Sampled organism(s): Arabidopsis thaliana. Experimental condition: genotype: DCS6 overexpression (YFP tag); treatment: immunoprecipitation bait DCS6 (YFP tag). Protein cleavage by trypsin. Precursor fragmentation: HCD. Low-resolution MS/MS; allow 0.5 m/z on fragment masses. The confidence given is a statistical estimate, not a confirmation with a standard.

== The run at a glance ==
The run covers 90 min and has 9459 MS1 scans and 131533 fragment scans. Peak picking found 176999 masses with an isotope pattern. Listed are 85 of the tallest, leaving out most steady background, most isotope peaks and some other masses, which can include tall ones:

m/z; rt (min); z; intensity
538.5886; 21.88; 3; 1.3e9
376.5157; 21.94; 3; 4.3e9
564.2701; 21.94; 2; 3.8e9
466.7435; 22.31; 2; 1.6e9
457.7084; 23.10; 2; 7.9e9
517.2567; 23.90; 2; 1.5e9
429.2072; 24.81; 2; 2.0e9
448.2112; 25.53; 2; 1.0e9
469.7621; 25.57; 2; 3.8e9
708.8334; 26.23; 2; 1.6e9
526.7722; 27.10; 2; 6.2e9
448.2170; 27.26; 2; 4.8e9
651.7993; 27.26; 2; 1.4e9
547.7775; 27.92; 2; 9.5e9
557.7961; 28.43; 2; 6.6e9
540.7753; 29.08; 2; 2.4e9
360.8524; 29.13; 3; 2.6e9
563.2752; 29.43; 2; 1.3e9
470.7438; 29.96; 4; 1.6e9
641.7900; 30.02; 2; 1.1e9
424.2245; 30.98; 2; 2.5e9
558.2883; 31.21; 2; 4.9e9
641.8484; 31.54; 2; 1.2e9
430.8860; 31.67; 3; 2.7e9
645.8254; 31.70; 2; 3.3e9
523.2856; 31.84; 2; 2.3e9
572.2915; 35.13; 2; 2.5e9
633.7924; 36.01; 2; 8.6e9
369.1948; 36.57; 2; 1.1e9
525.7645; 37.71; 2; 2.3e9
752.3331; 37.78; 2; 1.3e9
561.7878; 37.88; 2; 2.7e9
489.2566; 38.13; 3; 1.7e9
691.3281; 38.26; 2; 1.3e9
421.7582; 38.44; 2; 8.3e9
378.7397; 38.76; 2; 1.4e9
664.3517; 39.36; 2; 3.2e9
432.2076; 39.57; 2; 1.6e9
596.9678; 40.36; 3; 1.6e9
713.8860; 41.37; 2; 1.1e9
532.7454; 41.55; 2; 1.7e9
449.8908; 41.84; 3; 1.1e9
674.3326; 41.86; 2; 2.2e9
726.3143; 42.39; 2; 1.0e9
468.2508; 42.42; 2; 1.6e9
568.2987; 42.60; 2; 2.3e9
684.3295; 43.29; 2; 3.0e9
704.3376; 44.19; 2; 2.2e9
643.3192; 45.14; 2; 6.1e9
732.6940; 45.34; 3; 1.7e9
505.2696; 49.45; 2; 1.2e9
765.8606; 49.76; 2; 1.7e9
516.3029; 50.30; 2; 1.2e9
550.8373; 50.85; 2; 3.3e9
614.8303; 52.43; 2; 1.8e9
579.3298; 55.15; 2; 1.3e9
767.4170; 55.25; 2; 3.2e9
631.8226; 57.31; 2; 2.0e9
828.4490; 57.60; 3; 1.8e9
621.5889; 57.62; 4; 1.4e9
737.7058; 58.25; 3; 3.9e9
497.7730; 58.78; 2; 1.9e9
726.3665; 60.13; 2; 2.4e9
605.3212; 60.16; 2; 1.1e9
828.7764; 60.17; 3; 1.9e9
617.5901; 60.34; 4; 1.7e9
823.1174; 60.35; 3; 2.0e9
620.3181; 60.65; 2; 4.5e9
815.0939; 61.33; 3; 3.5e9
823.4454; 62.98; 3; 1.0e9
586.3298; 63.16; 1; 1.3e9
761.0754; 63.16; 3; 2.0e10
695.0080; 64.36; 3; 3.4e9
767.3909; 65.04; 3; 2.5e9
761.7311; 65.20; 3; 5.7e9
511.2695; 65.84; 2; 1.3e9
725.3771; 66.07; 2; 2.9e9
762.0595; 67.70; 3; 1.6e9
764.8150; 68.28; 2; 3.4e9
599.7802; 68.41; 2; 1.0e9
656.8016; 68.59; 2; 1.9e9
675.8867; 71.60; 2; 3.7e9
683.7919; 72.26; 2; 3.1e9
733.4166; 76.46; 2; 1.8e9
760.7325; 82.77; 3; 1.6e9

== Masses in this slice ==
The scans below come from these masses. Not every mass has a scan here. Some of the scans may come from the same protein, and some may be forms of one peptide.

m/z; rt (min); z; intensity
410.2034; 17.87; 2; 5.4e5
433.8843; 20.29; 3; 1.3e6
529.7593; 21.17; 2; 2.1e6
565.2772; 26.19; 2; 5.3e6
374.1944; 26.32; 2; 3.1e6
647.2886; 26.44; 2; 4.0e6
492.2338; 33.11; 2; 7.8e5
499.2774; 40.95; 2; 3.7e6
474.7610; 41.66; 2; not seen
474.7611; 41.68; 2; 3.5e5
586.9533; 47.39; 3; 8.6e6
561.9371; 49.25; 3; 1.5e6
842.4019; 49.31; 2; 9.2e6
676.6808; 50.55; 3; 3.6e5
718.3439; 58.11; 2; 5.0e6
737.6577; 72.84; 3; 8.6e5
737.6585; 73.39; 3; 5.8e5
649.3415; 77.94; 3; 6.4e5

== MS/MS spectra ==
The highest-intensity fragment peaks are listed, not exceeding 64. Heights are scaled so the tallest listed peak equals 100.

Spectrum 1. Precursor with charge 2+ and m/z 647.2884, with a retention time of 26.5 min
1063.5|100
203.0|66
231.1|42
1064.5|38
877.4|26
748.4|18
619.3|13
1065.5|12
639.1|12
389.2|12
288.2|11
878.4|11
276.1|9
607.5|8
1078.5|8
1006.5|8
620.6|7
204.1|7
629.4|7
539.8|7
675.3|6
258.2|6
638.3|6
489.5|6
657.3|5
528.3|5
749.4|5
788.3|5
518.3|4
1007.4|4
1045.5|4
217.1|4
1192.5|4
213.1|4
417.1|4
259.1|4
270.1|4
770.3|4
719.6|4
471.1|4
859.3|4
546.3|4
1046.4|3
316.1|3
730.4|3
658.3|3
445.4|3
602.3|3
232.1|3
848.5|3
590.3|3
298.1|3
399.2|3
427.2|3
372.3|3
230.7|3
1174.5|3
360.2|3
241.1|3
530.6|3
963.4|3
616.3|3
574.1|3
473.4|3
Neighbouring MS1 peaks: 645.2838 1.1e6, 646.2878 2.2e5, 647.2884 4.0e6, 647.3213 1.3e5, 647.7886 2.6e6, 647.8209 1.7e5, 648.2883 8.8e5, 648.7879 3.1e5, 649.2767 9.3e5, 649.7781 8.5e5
Explained peaks: {"276.1": "y2 +EK", "389.2": "y3 +I", "518.3": "y4 +E", "619.3": "y5 +T", "748.4": "y6 +E", "877.4": "y7 +E", "1006.5": "y8 +E", "1063.5": "y9 +G", "1192.5": "y10 +E", "231.1": "b2 +TE", "288.2": "b3 +G", "417.1": "b4 +E", "546.3": "b5 +E", "675.3": "b6 +E", "258.2": "y2-H2O", "372.3": "y3-NH3", "602.3": "y5-NH3", "730.4": "y6-H2O", "859.3": "y7-H2O", "1045.5": "y9-H2O", "1174.5": "y10-H2O", "213.1": "b2-H2O", "270.1": "b3-H2O", "399.2": "b4-H2O", "657.3": "b6-H2O", "203.0": "a2", "638.3": "parent-H2O++", "639.1": "parent-NH3++", "749.4": "y6 M+1", "878.4": "y7 M+1", "1007.4": "y8 M+1", "1064.5": "y9 M+1"}
Top candidate: TEGEEETEIEK [0.99]
Source protein: UDP-glycosyltransferase 75B1 (UGT75B1, Q9LR44)

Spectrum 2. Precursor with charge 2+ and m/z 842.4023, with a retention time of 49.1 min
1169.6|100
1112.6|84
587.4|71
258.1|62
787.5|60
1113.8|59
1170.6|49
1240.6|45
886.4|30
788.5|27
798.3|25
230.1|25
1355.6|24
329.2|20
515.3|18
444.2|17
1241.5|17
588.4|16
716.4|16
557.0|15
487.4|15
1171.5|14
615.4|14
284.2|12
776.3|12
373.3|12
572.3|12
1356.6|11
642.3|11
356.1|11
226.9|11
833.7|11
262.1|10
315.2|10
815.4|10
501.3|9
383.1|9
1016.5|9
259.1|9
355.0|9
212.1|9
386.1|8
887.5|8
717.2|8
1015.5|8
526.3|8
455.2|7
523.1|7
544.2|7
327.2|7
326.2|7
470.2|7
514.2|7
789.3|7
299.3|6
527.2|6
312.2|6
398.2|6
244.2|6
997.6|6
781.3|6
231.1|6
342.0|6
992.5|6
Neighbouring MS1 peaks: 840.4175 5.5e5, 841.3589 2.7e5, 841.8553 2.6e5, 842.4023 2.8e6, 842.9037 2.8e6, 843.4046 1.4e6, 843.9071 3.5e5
Explained peaks: {"262.1": "y2 +SR", "587.4": "y5 +PEV", "716.4": "y6 +E", "787.5": "y7 +A", "886.4": "y8 +V", "1015.5": "y9 +E", "1112.6": "y10 +P", "557.0": "y10++", "1169.6": "y11 +G", "1240.6": "y12 +A", "1355.6": "y13 +D", "258.1": "b2 +AW", "329.2": "b3 +A", "444.2": "b4 +D", "515.3": "b5 +A", "572.3": "b6 +G", "798.3": "b8 +PE", "244.2": "y2-H2O", "997.6": "y9-H2O", "312.2": "b3-NH3", "781.3": "b8-NH3", "230.1": "a2", "544.2": "a6", "833.7": "parent-H2O++", "588.4": "y5 M+1", "717.2": "y6 M+1", "788.5": "y7 M+1", "887.5": "y8 M+1", "1113.8": "y10 M+1", "1170.6": "y11 M+1", "1241.5": "y12 M+1", "1356.6": "y13 M+1"}
Top candidate: AWADAGPEVAEPEVSR [0.99]
Source protein: Eukaryotic translation initiation factor 3 subunit M (AT9943_LOCUS19229, A0A7G2F7U5)

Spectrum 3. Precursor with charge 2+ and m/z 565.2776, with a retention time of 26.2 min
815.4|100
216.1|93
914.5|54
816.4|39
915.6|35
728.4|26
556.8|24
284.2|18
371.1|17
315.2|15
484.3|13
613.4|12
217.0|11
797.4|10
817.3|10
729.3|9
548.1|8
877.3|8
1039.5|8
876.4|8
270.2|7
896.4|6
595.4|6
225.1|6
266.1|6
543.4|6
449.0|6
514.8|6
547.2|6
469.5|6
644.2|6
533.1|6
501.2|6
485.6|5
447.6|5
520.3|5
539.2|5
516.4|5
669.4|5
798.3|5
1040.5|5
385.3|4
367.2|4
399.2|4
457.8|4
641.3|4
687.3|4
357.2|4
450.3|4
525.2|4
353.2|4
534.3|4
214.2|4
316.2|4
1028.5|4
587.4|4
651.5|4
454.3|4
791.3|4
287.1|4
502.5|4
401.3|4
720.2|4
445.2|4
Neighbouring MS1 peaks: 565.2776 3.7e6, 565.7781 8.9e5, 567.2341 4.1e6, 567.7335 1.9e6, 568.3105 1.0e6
Explained peaks: {"284.2": "y2 +HK", "371.1": "y3 +S", "484.3": "y4 +L", "613.4": "y5 +E", "728.4": "y6 +D", "815.4": "y7 +S", "914.5": "y8 +V", "457.8": "y8++", "1028.5": "y9 +N", "514.8": "y9++", "216.1": "b2 +TN", "315.2": "b3 +V", "353.2": "y3-H2O", "595.4": "y5-H2O", "797.4": "y7-H2O", "896.4": "y8-H2O", "385.3": "b4-NH3", "729.3": "y6 M+1", "816.4": "y7 M+1", "915.6": "y8 M+1"}
Top candidate: TNVSDELSHK [0.99]
Source protein: Long chain acyl-CoA synthetase 1 (LACS1, O22898)

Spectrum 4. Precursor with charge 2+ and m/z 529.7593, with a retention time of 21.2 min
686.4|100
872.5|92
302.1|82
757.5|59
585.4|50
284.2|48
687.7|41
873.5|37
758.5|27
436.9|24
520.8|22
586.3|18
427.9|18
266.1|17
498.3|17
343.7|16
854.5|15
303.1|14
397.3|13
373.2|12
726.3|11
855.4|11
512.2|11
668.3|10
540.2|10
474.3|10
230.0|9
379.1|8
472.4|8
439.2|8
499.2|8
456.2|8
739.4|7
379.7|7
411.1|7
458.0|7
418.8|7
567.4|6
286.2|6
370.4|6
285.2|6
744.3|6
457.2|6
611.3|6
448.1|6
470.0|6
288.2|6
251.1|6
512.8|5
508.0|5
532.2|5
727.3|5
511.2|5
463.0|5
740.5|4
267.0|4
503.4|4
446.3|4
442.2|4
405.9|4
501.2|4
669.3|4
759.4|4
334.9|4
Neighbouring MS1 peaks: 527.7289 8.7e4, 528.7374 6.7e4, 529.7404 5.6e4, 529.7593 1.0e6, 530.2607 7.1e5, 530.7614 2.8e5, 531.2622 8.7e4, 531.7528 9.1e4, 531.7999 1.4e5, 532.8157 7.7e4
Explained peaks: {"284.2": "y2 +HK", "397.3": "y3 +L", "498.3": "y4 +T", "585.4": "y5 +S", "686.4": "y6 +T", "343.7": "y6++", "757.5": "y7 +A", "872.5": "y8 +D", "436.9": "y8++", "472.4": "y9++ +A", "302.1": "b3 +DAD", "373.2": "b4 +A", "474.3": "b5 +T", "266.1": "y2-H2O", "567.4": "y5-H2O", "739.4": "y7-H2O", "854.5": "y8-H2O", "427.9": "y8-H2O++", "456.2": "b5-H2O", "520.8": "parent-H2O++", "586.3": "y5 M+1", "758.5": "y7 M+1", "873.5": "y8 M+1"}
Top candidate: DADATSTLHK [0.99]
Source protein: Alanine--tRNA ligase (ALATS, P36428)

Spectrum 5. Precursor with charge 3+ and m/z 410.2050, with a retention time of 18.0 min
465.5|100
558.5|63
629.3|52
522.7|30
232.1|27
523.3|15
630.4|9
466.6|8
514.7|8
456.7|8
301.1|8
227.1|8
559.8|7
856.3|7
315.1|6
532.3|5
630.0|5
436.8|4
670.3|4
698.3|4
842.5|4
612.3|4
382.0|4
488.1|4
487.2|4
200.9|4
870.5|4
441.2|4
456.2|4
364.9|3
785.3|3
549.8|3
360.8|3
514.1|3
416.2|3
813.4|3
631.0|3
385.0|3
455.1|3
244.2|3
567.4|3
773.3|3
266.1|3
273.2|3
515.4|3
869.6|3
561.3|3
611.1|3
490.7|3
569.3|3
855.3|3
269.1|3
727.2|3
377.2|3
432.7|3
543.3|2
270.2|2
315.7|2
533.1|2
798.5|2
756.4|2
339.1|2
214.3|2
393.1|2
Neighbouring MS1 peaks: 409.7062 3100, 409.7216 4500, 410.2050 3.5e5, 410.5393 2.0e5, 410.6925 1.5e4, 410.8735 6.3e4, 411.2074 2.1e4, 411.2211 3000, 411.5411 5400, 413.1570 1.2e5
Explained peaks: {"232.1": "y2 +GR", "532.3": "y5 +GNE", "629.3": "y6 +P", "465.5": "y9++ +GSR", "522.7": "y10++ +D", "558.5": "y11++ +A", "301.1": "b6++"}
Top candidate: IADGSRPGNEGR [0.99]
Source protein: Alanine--tRNA ligase (ALATS, P36428)

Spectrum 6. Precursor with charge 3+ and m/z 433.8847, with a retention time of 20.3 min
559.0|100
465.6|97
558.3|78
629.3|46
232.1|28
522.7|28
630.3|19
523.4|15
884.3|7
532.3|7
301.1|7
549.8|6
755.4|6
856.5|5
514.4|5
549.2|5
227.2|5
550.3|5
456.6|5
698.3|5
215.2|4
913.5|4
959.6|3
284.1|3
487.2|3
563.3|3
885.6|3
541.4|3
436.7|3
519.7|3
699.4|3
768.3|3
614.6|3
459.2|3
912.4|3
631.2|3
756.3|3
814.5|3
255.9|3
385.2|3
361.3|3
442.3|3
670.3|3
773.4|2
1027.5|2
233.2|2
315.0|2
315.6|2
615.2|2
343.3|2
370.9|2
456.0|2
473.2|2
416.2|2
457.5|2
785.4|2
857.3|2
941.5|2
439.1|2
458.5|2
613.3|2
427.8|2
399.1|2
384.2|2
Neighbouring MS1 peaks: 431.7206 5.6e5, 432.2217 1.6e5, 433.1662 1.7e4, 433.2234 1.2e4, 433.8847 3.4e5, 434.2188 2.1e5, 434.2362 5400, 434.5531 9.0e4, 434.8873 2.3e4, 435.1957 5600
Relative to scan 5, the neutral mass is about 71.04 Da heavier. Shared peaks include that scan's y2, y5, y6, y9++, y10++ and y11++.
Explained peaks: {"232.1": "y2 +GR", "361.3": "y3 +E", "532.3": "y5 +GN", "629.3": "y6 +P", "785.4": "y7 +R", "436.7": "y8++ +S", "465.6": "y9++ +G", "522.7": "y10++ +D", "558.3": "y11++ +A", "630.3": "y6 M+1"}
Top candidate: AIADGSRPGNEGR [0.99]
Source protein: Alanine--tRNA ligase (ALATS, P36428)

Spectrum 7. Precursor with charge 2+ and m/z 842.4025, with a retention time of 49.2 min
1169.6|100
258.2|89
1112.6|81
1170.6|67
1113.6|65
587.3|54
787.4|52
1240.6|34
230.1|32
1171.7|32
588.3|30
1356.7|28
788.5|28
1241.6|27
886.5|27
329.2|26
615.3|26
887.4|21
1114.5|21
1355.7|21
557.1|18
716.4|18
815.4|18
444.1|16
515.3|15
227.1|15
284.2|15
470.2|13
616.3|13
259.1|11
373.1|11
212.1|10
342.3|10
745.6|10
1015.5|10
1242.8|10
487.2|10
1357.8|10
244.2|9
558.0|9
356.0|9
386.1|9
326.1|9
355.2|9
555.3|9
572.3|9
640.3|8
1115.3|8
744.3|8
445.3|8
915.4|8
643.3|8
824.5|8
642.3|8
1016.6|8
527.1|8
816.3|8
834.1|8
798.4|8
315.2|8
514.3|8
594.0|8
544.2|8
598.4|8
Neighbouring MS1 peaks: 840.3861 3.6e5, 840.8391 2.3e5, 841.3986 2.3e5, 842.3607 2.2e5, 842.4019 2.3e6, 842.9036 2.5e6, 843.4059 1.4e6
The same precursor as scan 2 and at about the same time. Shared peaks include scan 2's y7, y8, y9, y10, y10++, y11, y12 and y13.
Explained peaks: {"587.3": "y5", "716.4": "y6 +E", "787.4": "y7 +A", "886.5": "y8 +V", "1015.5": "y9 +E", "1112.6": "y10 +P", "557.1": "y10++", "1169.6": "y11 +G", "1240.6": "y12 +A", "1355.7": "y13 +D", "258.2": "b2 +AW", "329.2": "b3 +A", "515.3": "b5 +DA", "572.3": "b6 +G", "798.4": "b8 +PE", "244.2": "y2-H2O", "230.1": "a2", "487.2": "a5", "544.2": "a6", "444.1": "b4 or y8++", "788.5": "y7 M+1", "1016.6": "y9 M+1", "1113.6": "y10 M+1", "1170.6": "y11 M+1", "1241.6": "y12 M+1"}
Top candidate: AWADAGPEVAEPEVSR [0.99]
Source protein: Eukaryotic translation initiation factor 3 subunit M (AT9943_LOCUS19229, A0A7G2F7U5)

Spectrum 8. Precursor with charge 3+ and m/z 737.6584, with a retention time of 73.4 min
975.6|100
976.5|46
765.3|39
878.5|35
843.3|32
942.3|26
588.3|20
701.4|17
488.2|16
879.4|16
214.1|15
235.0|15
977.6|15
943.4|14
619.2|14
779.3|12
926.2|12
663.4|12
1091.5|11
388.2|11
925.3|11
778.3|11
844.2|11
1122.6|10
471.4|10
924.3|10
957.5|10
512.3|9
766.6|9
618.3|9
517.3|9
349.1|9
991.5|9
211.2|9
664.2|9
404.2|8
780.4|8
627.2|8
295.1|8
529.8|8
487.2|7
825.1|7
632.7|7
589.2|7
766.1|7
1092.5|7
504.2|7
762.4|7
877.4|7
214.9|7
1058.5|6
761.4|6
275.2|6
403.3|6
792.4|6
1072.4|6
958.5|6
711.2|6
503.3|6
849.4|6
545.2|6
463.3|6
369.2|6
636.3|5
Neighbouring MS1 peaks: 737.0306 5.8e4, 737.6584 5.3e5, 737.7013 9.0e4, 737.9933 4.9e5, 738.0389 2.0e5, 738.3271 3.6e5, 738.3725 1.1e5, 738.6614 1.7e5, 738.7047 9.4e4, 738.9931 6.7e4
Explained peaks: {"275.2": "y2 +QK", "388.2": "y3 +I", "503.3": "y4 +D", "618.3": "y5 +D", "765.3": "y6 +F", "878.5": "y7 +I", "975.6": "y8 +P", "488.2": "y8++", "1122.6": "y9 +M(ox)", "235.0": "b2 +M(ox)S", "349.1": "b3 +N", "512.3": "b4 +Y", "627.2": "b5 +D", "843.3": "b7 +TD", "942.3": "b8 +V", "545.2": "b9++ +F", "957.5": "y8-H2O", "711.2": "b6-NH3", "924.3": "b8-H2O", "925.3": "b8-NH3", "1072.4": "b9-NH3", "844.2": "b7 M+1", "879.4": "y7 M+1", "943.4": "b8 M+1", "976.5": "y8 M+1"}
Top candidate: M(ox)SNYDTDVFM(ox)PIFDDIQK [0.99]
Source protein: Alanine--tRNA ligase (ALATS, P36428)

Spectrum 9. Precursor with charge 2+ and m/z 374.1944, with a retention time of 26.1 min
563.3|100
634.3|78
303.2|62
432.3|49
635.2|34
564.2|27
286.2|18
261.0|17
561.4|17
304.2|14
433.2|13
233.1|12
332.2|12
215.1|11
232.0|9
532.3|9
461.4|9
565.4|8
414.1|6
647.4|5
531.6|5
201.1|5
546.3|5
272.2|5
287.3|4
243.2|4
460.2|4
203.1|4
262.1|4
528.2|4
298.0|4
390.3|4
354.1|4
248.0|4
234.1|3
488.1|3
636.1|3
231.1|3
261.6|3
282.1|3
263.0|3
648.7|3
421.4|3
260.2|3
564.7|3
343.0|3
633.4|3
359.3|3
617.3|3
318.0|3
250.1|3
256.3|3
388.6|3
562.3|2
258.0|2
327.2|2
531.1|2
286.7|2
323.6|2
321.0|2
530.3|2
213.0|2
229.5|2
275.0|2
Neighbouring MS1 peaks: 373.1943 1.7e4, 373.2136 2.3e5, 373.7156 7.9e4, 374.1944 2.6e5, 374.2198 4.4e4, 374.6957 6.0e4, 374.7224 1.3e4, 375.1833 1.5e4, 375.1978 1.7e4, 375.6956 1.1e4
Explained peaks: {"232.0": "y2 +GR", "303.2": "y3 +A", "432.3": "y4 +E", "563.3": "y5 +M", "634.3": "y6 +A", "215.1": "y2-NH3", "286.2": "y3-NH3", "546.3": "y5-NH3", "617.3": "y6-NH3", "433.2": "y4 M+1", "564.2": "y5 M+1", "635.2": "y6 M+1"}
Top candidate: LAMEAGR [0.98]
Source protein: UDP-glycosyltransferase 75B1 (UGT75B1, Q9LR44)

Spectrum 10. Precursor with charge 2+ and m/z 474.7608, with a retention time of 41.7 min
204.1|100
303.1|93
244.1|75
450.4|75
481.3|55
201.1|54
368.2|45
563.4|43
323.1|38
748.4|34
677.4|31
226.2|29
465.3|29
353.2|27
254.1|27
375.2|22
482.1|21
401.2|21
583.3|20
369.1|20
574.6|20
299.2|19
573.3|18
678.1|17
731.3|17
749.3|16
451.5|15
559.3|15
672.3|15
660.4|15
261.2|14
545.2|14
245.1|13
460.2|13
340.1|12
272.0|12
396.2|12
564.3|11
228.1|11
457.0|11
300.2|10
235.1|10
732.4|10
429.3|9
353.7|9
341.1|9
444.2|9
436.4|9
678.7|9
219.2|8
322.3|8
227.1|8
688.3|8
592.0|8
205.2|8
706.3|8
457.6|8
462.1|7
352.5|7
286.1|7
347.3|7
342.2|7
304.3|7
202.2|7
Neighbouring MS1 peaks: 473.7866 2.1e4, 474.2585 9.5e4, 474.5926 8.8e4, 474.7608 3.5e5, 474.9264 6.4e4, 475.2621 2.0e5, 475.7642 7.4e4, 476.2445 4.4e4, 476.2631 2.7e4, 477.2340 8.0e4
Explained peaks: {"204.1": "y2 +GK", "303.1": "y3 +V", "450.4": "y4 +F", "563.4": "y5 +L", "677.4": "y6 +N", "748.4": "y7 +A", "201.1": "b2 +EA", "272.0": "b3 +A", "286.1": "y3-NH3", "254.1": "b3-H2O", "368.2": "b4-H2O", "481.3": "b5-H2O", "244.1": "a3", "451.5": "y4 M+1", "564.3": "y5 M+1", "749.3": "y7 M+1"}
Top candidate: EAANLFVGK [0.99]
Source protein: tRNA pseudouridine synthase (AXX17_At3g06820, A0A178VBU5)

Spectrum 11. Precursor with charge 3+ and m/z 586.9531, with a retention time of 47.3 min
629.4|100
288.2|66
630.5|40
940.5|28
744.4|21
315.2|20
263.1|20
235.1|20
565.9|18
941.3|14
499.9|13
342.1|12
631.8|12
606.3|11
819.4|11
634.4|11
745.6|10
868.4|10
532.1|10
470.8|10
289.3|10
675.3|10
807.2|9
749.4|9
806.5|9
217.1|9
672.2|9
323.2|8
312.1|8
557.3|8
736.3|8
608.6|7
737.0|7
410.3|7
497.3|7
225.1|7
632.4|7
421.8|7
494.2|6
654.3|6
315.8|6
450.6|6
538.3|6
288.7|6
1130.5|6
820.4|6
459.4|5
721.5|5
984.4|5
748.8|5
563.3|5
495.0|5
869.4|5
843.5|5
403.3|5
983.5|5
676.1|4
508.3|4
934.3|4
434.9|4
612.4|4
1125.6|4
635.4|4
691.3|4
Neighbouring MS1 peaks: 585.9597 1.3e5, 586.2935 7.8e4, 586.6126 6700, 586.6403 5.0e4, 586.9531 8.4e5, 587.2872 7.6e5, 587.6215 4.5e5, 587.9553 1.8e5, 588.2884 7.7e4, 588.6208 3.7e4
Explained peaks: {"288.2": "y2 +LR", "403.3": "y3 +D", "629.4": "y5 +PE", "315.2": "y5++", "744.4": "y6 +D", "843.5": "y7 +V", "940.5": "y8 +P", "470.8": "y8++", "1125.6": "y10 +GK", "563.3": "y10++", "631.8": "y11++ +H", "675.3": "y12++ +S", "806.5": "y14++ +DF", "263.1": "b2 +FD", "497.3": "b4 +FS", "634.4": "b5 +H", "691.3": "b6 +G", "819.4": "b7 +K", "508.3": "b9++ +PV", "1130.5": "b10 +D", "565.9": "b10++", "736.3": "b13++ +PED", "612.4": "y5-NH3", "235.1": "a2", "606.3": "a5", "630.5": "y5 M+1", "635.4": "b5 M+1", "745.6": "y6 M+1", "820.4": "b7 M+1", "941.3": "y8 M+1"}
Top candidate: FDFSHGKPVDPEDLR [0.99]
Source protein: Alanine--tRNA ligase (ALATS, P36428)

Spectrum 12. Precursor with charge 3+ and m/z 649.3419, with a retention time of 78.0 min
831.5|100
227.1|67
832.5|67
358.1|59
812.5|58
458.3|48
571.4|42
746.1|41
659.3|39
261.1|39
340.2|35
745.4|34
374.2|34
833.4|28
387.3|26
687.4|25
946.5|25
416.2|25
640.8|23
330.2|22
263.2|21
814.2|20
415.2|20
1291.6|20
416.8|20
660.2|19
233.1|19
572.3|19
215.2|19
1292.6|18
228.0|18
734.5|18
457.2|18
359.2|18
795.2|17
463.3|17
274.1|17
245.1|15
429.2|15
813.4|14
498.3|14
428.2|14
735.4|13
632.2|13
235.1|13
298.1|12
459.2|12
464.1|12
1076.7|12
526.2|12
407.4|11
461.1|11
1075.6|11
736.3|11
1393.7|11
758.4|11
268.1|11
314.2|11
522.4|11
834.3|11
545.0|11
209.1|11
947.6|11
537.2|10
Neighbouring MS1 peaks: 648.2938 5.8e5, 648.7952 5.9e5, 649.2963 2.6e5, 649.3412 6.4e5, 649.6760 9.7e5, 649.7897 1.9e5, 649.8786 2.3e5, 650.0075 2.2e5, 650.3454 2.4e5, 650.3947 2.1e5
Explained peaks: {"274.1": "y2 +VR", "387.3": "y3 +I", "458.3": "y4 +A", "571.4": "y5 +L", "734.5": "y6 +Y", "831.5": "y7 +P", "416.2": "y7++", "946.5": "y8 +D", "1075.6": "y9 +E", "1291.6": "y11 +SE", "795.2": "y14++ +VPT", "245.1": "b2 +(ac)-TT", "358.1": "b3 +I", "457.2": "b4 +V", "227.1": "b2-H2O", "340.2": "b3-H2O", "330.2": "a3", "745.4": "y13++ or b13++", "359.2": "b3 M+1", "459.2": "y4 M+1", "572.3": "y5 M+1", "832.5": "y7 M+1", "947.6": "y8 M+1", "1292.6": "y11 M+1"}
Top candidate: (ac)-TTIVPTSEEDPYLAIVR [0.99]
Source protein: Eukaryotic translation initiation factor 3 subunit M (AT9943_LOCUS19229, A0A7G2F7U5)

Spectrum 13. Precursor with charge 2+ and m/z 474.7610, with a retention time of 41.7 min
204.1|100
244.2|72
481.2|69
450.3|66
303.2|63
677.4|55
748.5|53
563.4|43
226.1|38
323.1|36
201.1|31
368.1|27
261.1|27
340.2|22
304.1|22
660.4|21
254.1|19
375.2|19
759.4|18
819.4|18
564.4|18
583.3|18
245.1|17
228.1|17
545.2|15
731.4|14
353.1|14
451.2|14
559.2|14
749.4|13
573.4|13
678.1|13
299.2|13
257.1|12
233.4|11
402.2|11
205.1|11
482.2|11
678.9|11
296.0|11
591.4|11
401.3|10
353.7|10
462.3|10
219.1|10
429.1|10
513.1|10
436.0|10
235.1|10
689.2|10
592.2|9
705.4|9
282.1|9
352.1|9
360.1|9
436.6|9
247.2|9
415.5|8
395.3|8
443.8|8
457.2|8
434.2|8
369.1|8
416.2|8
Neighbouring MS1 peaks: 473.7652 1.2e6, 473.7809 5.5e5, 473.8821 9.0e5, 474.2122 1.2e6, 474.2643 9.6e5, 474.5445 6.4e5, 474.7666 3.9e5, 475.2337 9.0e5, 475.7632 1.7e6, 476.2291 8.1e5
Same precursor as scan 10 and at about the same time. The peaks in common include scan 10's b2, y2, y3, y4, y5, y6 and y7.
Explained peaks: {"204.1": "y2 +GK", "303.2": "y3 +V", "450.3": "y4 +F", "226.1": "y4++", "563.4": "y5 +L", "677.4": "y6 +N", "748.5": "y7 +A", "819.4": "y8 +A", "201.1": "b2 +EA", "660.4": "y6-NH3", "731.4": "y7-NH3", "254.1": "b3-H2O", "481.2": "b5-H2O", "244.2": "a3", "451.2": "y4 M+1", "482.2": "b5-H2O M+1", "564.4": "y5 M+1", "749.4": "y7 M+1"}
Top candidate: EAANLFVGK [0.99]
Source protein: tRNA pseudouridine synthase (AXX17_At3g06820, A0A178VBU5)

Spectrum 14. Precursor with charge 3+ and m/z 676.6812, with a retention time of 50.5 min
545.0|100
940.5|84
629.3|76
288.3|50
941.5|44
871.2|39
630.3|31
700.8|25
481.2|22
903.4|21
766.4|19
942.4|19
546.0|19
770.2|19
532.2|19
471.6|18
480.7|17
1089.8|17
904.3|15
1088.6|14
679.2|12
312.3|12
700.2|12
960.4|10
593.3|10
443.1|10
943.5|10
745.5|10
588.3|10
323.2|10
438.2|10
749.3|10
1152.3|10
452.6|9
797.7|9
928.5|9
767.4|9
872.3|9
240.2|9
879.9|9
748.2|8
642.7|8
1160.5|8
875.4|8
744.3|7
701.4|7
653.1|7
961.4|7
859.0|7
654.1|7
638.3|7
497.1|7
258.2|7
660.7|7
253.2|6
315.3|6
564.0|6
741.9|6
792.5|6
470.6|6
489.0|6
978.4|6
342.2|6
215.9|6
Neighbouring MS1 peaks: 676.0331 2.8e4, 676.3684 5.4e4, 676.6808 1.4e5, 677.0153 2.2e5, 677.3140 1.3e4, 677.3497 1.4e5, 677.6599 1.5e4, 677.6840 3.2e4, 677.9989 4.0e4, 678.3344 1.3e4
Against scan 11, the neutral mass is about 269.18 Da heavier. The peaks in common include that scan's y2, y5, y5++, y6, y8 and y8++. Shifted by that mass, divided by the ion's charge: that scan's b4 to 766.4 (b6 here), b5 to 903.4 (b7 here), b6 to 960.4 (b8 here), b7 to 1088.6 (b9 here), b9++ to 642.7 (b11++ here).
Explained peaks: {"288.3": "y2 +LR", "629.3": "y5 +PED", "315.3": "y5++", "744.3": "y6 +D", "940.5": "y8 +PV", "470.6": "y8++", "879.9": "y15++", "766.4": "b6", "903.4": "b7 +H", "960.4": "b8 +G", "480.7": "b8++", "1088.6": "b9 +K", "545.0": "b9++", "593.3": "b10++ +P", "642.7": "b11++ +V", "700.8": "b12++ +D", "871.2": "b15++ +PED", "253.2": "b2-NH3", "532.2": "y4 or b4", "630.3": "y5 M+1", "767.4": "b6 M+1", "904.3": "b7 M+1", "941.5": "y8 M+1", "961.4": "b8 M+1"}
Top candidate: LRFDFSHGKPVDPEDLR [0.99]
Source protein: Alanine--tRNA ligase (ALATS, P36428)

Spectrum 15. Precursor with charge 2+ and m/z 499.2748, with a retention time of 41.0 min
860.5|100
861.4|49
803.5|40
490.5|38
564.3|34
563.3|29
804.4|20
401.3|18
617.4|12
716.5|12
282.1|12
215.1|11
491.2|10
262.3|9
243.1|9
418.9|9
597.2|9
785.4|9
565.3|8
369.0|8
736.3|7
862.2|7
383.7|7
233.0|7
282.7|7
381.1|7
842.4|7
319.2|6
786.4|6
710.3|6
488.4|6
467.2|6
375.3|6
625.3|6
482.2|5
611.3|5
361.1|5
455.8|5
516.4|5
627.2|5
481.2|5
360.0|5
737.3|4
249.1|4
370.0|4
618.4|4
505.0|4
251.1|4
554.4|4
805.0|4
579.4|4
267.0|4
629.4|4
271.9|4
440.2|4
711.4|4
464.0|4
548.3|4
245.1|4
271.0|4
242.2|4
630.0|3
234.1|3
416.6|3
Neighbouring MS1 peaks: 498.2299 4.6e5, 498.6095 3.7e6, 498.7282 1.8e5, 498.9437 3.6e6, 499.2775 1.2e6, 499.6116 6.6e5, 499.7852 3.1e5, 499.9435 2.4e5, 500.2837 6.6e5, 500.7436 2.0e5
Explained peaks: {"401.3": "y3 +LLR", "516.4": "y4 +D", "617.4": "y5 +T", "716.5": "y6 +V", "803.5": "y7 +S", "860.5": "y8 +G", "282.1": "b3 +HGS", "381.1": "b4 +V", "482.2": "b5 +T", "597.2": "b6 +D", "710.3": "b7 +L", "785.4": "y7-H2O", "842.4": "y8-H2O", "490.5": "parent-H2O++", "618.4": "y5 M+1", "804.4": "y7 M+1", "861.4": "y8 M+1"}
Top candidate: HGSVTDLLR [0.99]
Source protein: Probable disease resistance RPP8-like protein 2 (RPP8L2, P0C8S1)

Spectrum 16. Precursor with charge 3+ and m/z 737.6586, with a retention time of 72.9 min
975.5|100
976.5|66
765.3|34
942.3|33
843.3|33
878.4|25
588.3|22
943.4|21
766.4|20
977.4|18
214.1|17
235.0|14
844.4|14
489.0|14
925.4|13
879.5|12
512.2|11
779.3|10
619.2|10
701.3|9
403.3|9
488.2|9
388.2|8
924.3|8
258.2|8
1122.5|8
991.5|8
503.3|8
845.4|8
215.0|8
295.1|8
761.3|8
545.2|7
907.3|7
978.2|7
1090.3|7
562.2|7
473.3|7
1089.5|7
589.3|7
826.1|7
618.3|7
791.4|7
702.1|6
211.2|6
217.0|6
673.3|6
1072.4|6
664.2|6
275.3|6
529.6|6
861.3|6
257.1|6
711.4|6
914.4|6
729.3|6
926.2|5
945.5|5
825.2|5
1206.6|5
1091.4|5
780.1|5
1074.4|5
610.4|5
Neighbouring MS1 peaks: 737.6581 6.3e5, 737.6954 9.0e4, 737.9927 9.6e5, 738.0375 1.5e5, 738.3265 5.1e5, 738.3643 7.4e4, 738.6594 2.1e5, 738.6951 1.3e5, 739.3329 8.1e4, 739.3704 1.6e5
Same precursor as scan 8 and at about the same time. The peaks in common include that scan's y3, y4, y5, y6, y7, y8, y8++ and y9.
Explained peaks: {"388.2": "y3 +IQK", "503.3": "y4 +D", "618.3": "y5 +D", "765.3": "y6 +F", "878.4": "y7 +I", "975.5": "y8 +P", "488.2": "y8++", "1122.5": "y9 +M(ox)", "235.0": "b2 +M(ox)S", "512.2": "b4 +NY", "843.3": "b7 +DTD", "942.3": "b8 +V", "1089.5": "b9 +F", "545.2": "b9++", "619.2": "b10++ +M(ox)", "257.1": "y2-H2O", "258.2": "y2-NH3", "217.0": "b2-H2O", "825.2": "b7-H2O", "924.3": "b8-H2O", "925.4": "b8-NH3", "1072.4": "b9-NH3", "766.4": "y6 M+1", "844.4": "b7 M+1", "879.5": "y7 M+1", "926.2": "b8-NH3 M+1", "943.4": "b8 M+1", "976.5": "y8 M+1"}
Top candidate: M(ox)SNYDTDVFM(ox)PIFDDIQK [0.99]
Source protein: Alanine--tRNA ligase (ALATS, P36428)

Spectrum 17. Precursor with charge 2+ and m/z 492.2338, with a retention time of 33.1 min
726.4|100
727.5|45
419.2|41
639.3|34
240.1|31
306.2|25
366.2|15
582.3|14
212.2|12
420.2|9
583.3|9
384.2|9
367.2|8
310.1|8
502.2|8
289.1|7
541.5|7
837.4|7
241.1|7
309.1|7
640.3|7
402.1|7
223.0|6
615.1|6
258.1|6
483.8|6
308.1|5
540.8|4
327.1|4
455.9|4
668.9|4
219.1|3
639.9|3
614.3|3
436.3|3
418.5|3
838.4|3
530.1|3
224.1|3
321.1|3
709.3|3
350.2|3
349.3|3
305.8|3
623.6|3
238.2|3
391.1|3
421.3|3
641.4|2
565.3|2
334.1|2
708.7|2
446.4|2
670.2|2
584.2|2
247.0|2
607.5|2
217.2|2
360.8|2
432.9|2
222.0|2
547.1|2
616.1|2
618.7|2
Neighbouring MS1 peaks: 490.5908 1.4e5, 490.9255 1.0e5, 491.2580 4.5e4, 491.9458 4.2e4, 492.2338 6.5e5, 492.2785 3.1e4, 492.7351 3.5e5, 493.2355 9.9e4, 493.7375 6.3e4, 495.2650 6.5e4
Explained peaks: {"306.2": "y2 +MR", "419.2": "y3 +L", "582.3": "y4 +Y", "639.3": "y5 +G", "726.4": "y6 +S", "258.1": "b2 +EQ", "402.1": "b4 +SG", "289.1": "y2-NH3", "709.3": "y6-NH3", "837.4": "y7-NH3", "240.1": "b2-H2O", "327.1": "b3-H2O", "384.2": "b4-H2O", "420.2": "y3 M+1", "727.5": "y6 M+1", "838.4": "y7-NH3 M+1"}
Top candidate: EQSGYLMR [0.99]
Source protein: Glutathione synthetase, chloroplastic (GSH2, P46416)

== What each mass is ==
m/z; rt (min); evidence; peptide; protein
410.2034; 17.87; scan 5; IADGSRPGNEGR; ALATS
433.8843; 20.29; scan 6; AIADGSRPGNEGR; ALATS
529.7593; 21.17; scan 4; DADATSTLHK; ALATS
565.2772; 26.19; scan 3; TNVSDELSHK; LACS1
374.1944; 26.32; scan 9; LAMEAGR; UGT75B1
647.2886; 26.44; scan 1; TEGEEETEIEK; UGT75B1
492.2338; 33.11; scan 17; EQSGYLMR; GSH2
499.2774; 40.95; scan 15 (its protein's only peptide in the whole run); HGSVTDLLR; RPP8L2 (rests on one peptide)
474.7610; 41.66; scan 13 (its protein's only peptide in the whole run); EAANLFVGK; tRNA pseudouridine synthase (A0A178VBU5) (rests on one peptide)
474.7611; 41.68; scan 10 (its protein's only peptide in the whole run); EAANLFVGK; tRNA pseudouridine synthase (A0A178VBU5) (rests on one peptide)
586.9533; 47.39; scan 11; FDFSHGKPVDPEDLR; ALATS
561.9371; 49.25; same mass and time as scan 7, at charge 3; AWADAGPEVAEPEVSR; Eukaryotic translation initiation factor 3 subunit M (A0A7G2F7U5)
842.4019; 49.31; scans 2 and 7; AWADAGPEVAEPEVSR; Eukaryotic translation initiation factor 3 subunit M (A0A7G2F7U5)
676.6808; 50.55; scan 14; LRFDFSHGKPVDPEDLR; ALATS
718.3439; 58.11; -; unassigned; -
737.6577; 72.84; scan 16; M(ox)SNYDTDVFM(ox)PIFDDIQK; ALATS
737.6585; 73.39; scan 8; M(ox)SNYDTDVFM(ox)PIFDDIQK; ALATS
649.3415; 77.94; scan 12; (ac)-TTIVPTSEEDPYLAIVR; Eukaryotic translation initiation factor 3 subunit M (A0A7G2F7U5)

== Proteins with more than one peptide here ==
- Scans 1 and 9: 2 peptides of UDP-glycosyltransferase 75B1 (UGT75B1, Q9LR44). These scans cover residues 304-314 and 429-435 of its 469 residues.
- Scans 2, 7 and 12: 2 peptides of Eukaryotic translation initiation factor 3 subunit M (AT9943_LOCUS19229, A0A7G2F7U5). These scans cover residues 2-18 and 24-39 of its 919 residues.
- Scans 4, 5, 6, 8, 11, 14 and 16: 6 peptides of Alanine--tRNA ligase (ALATS, P36428). These scans cover residues 308-325, 361-373, 519-528 and 676-692 of its 1003 residues.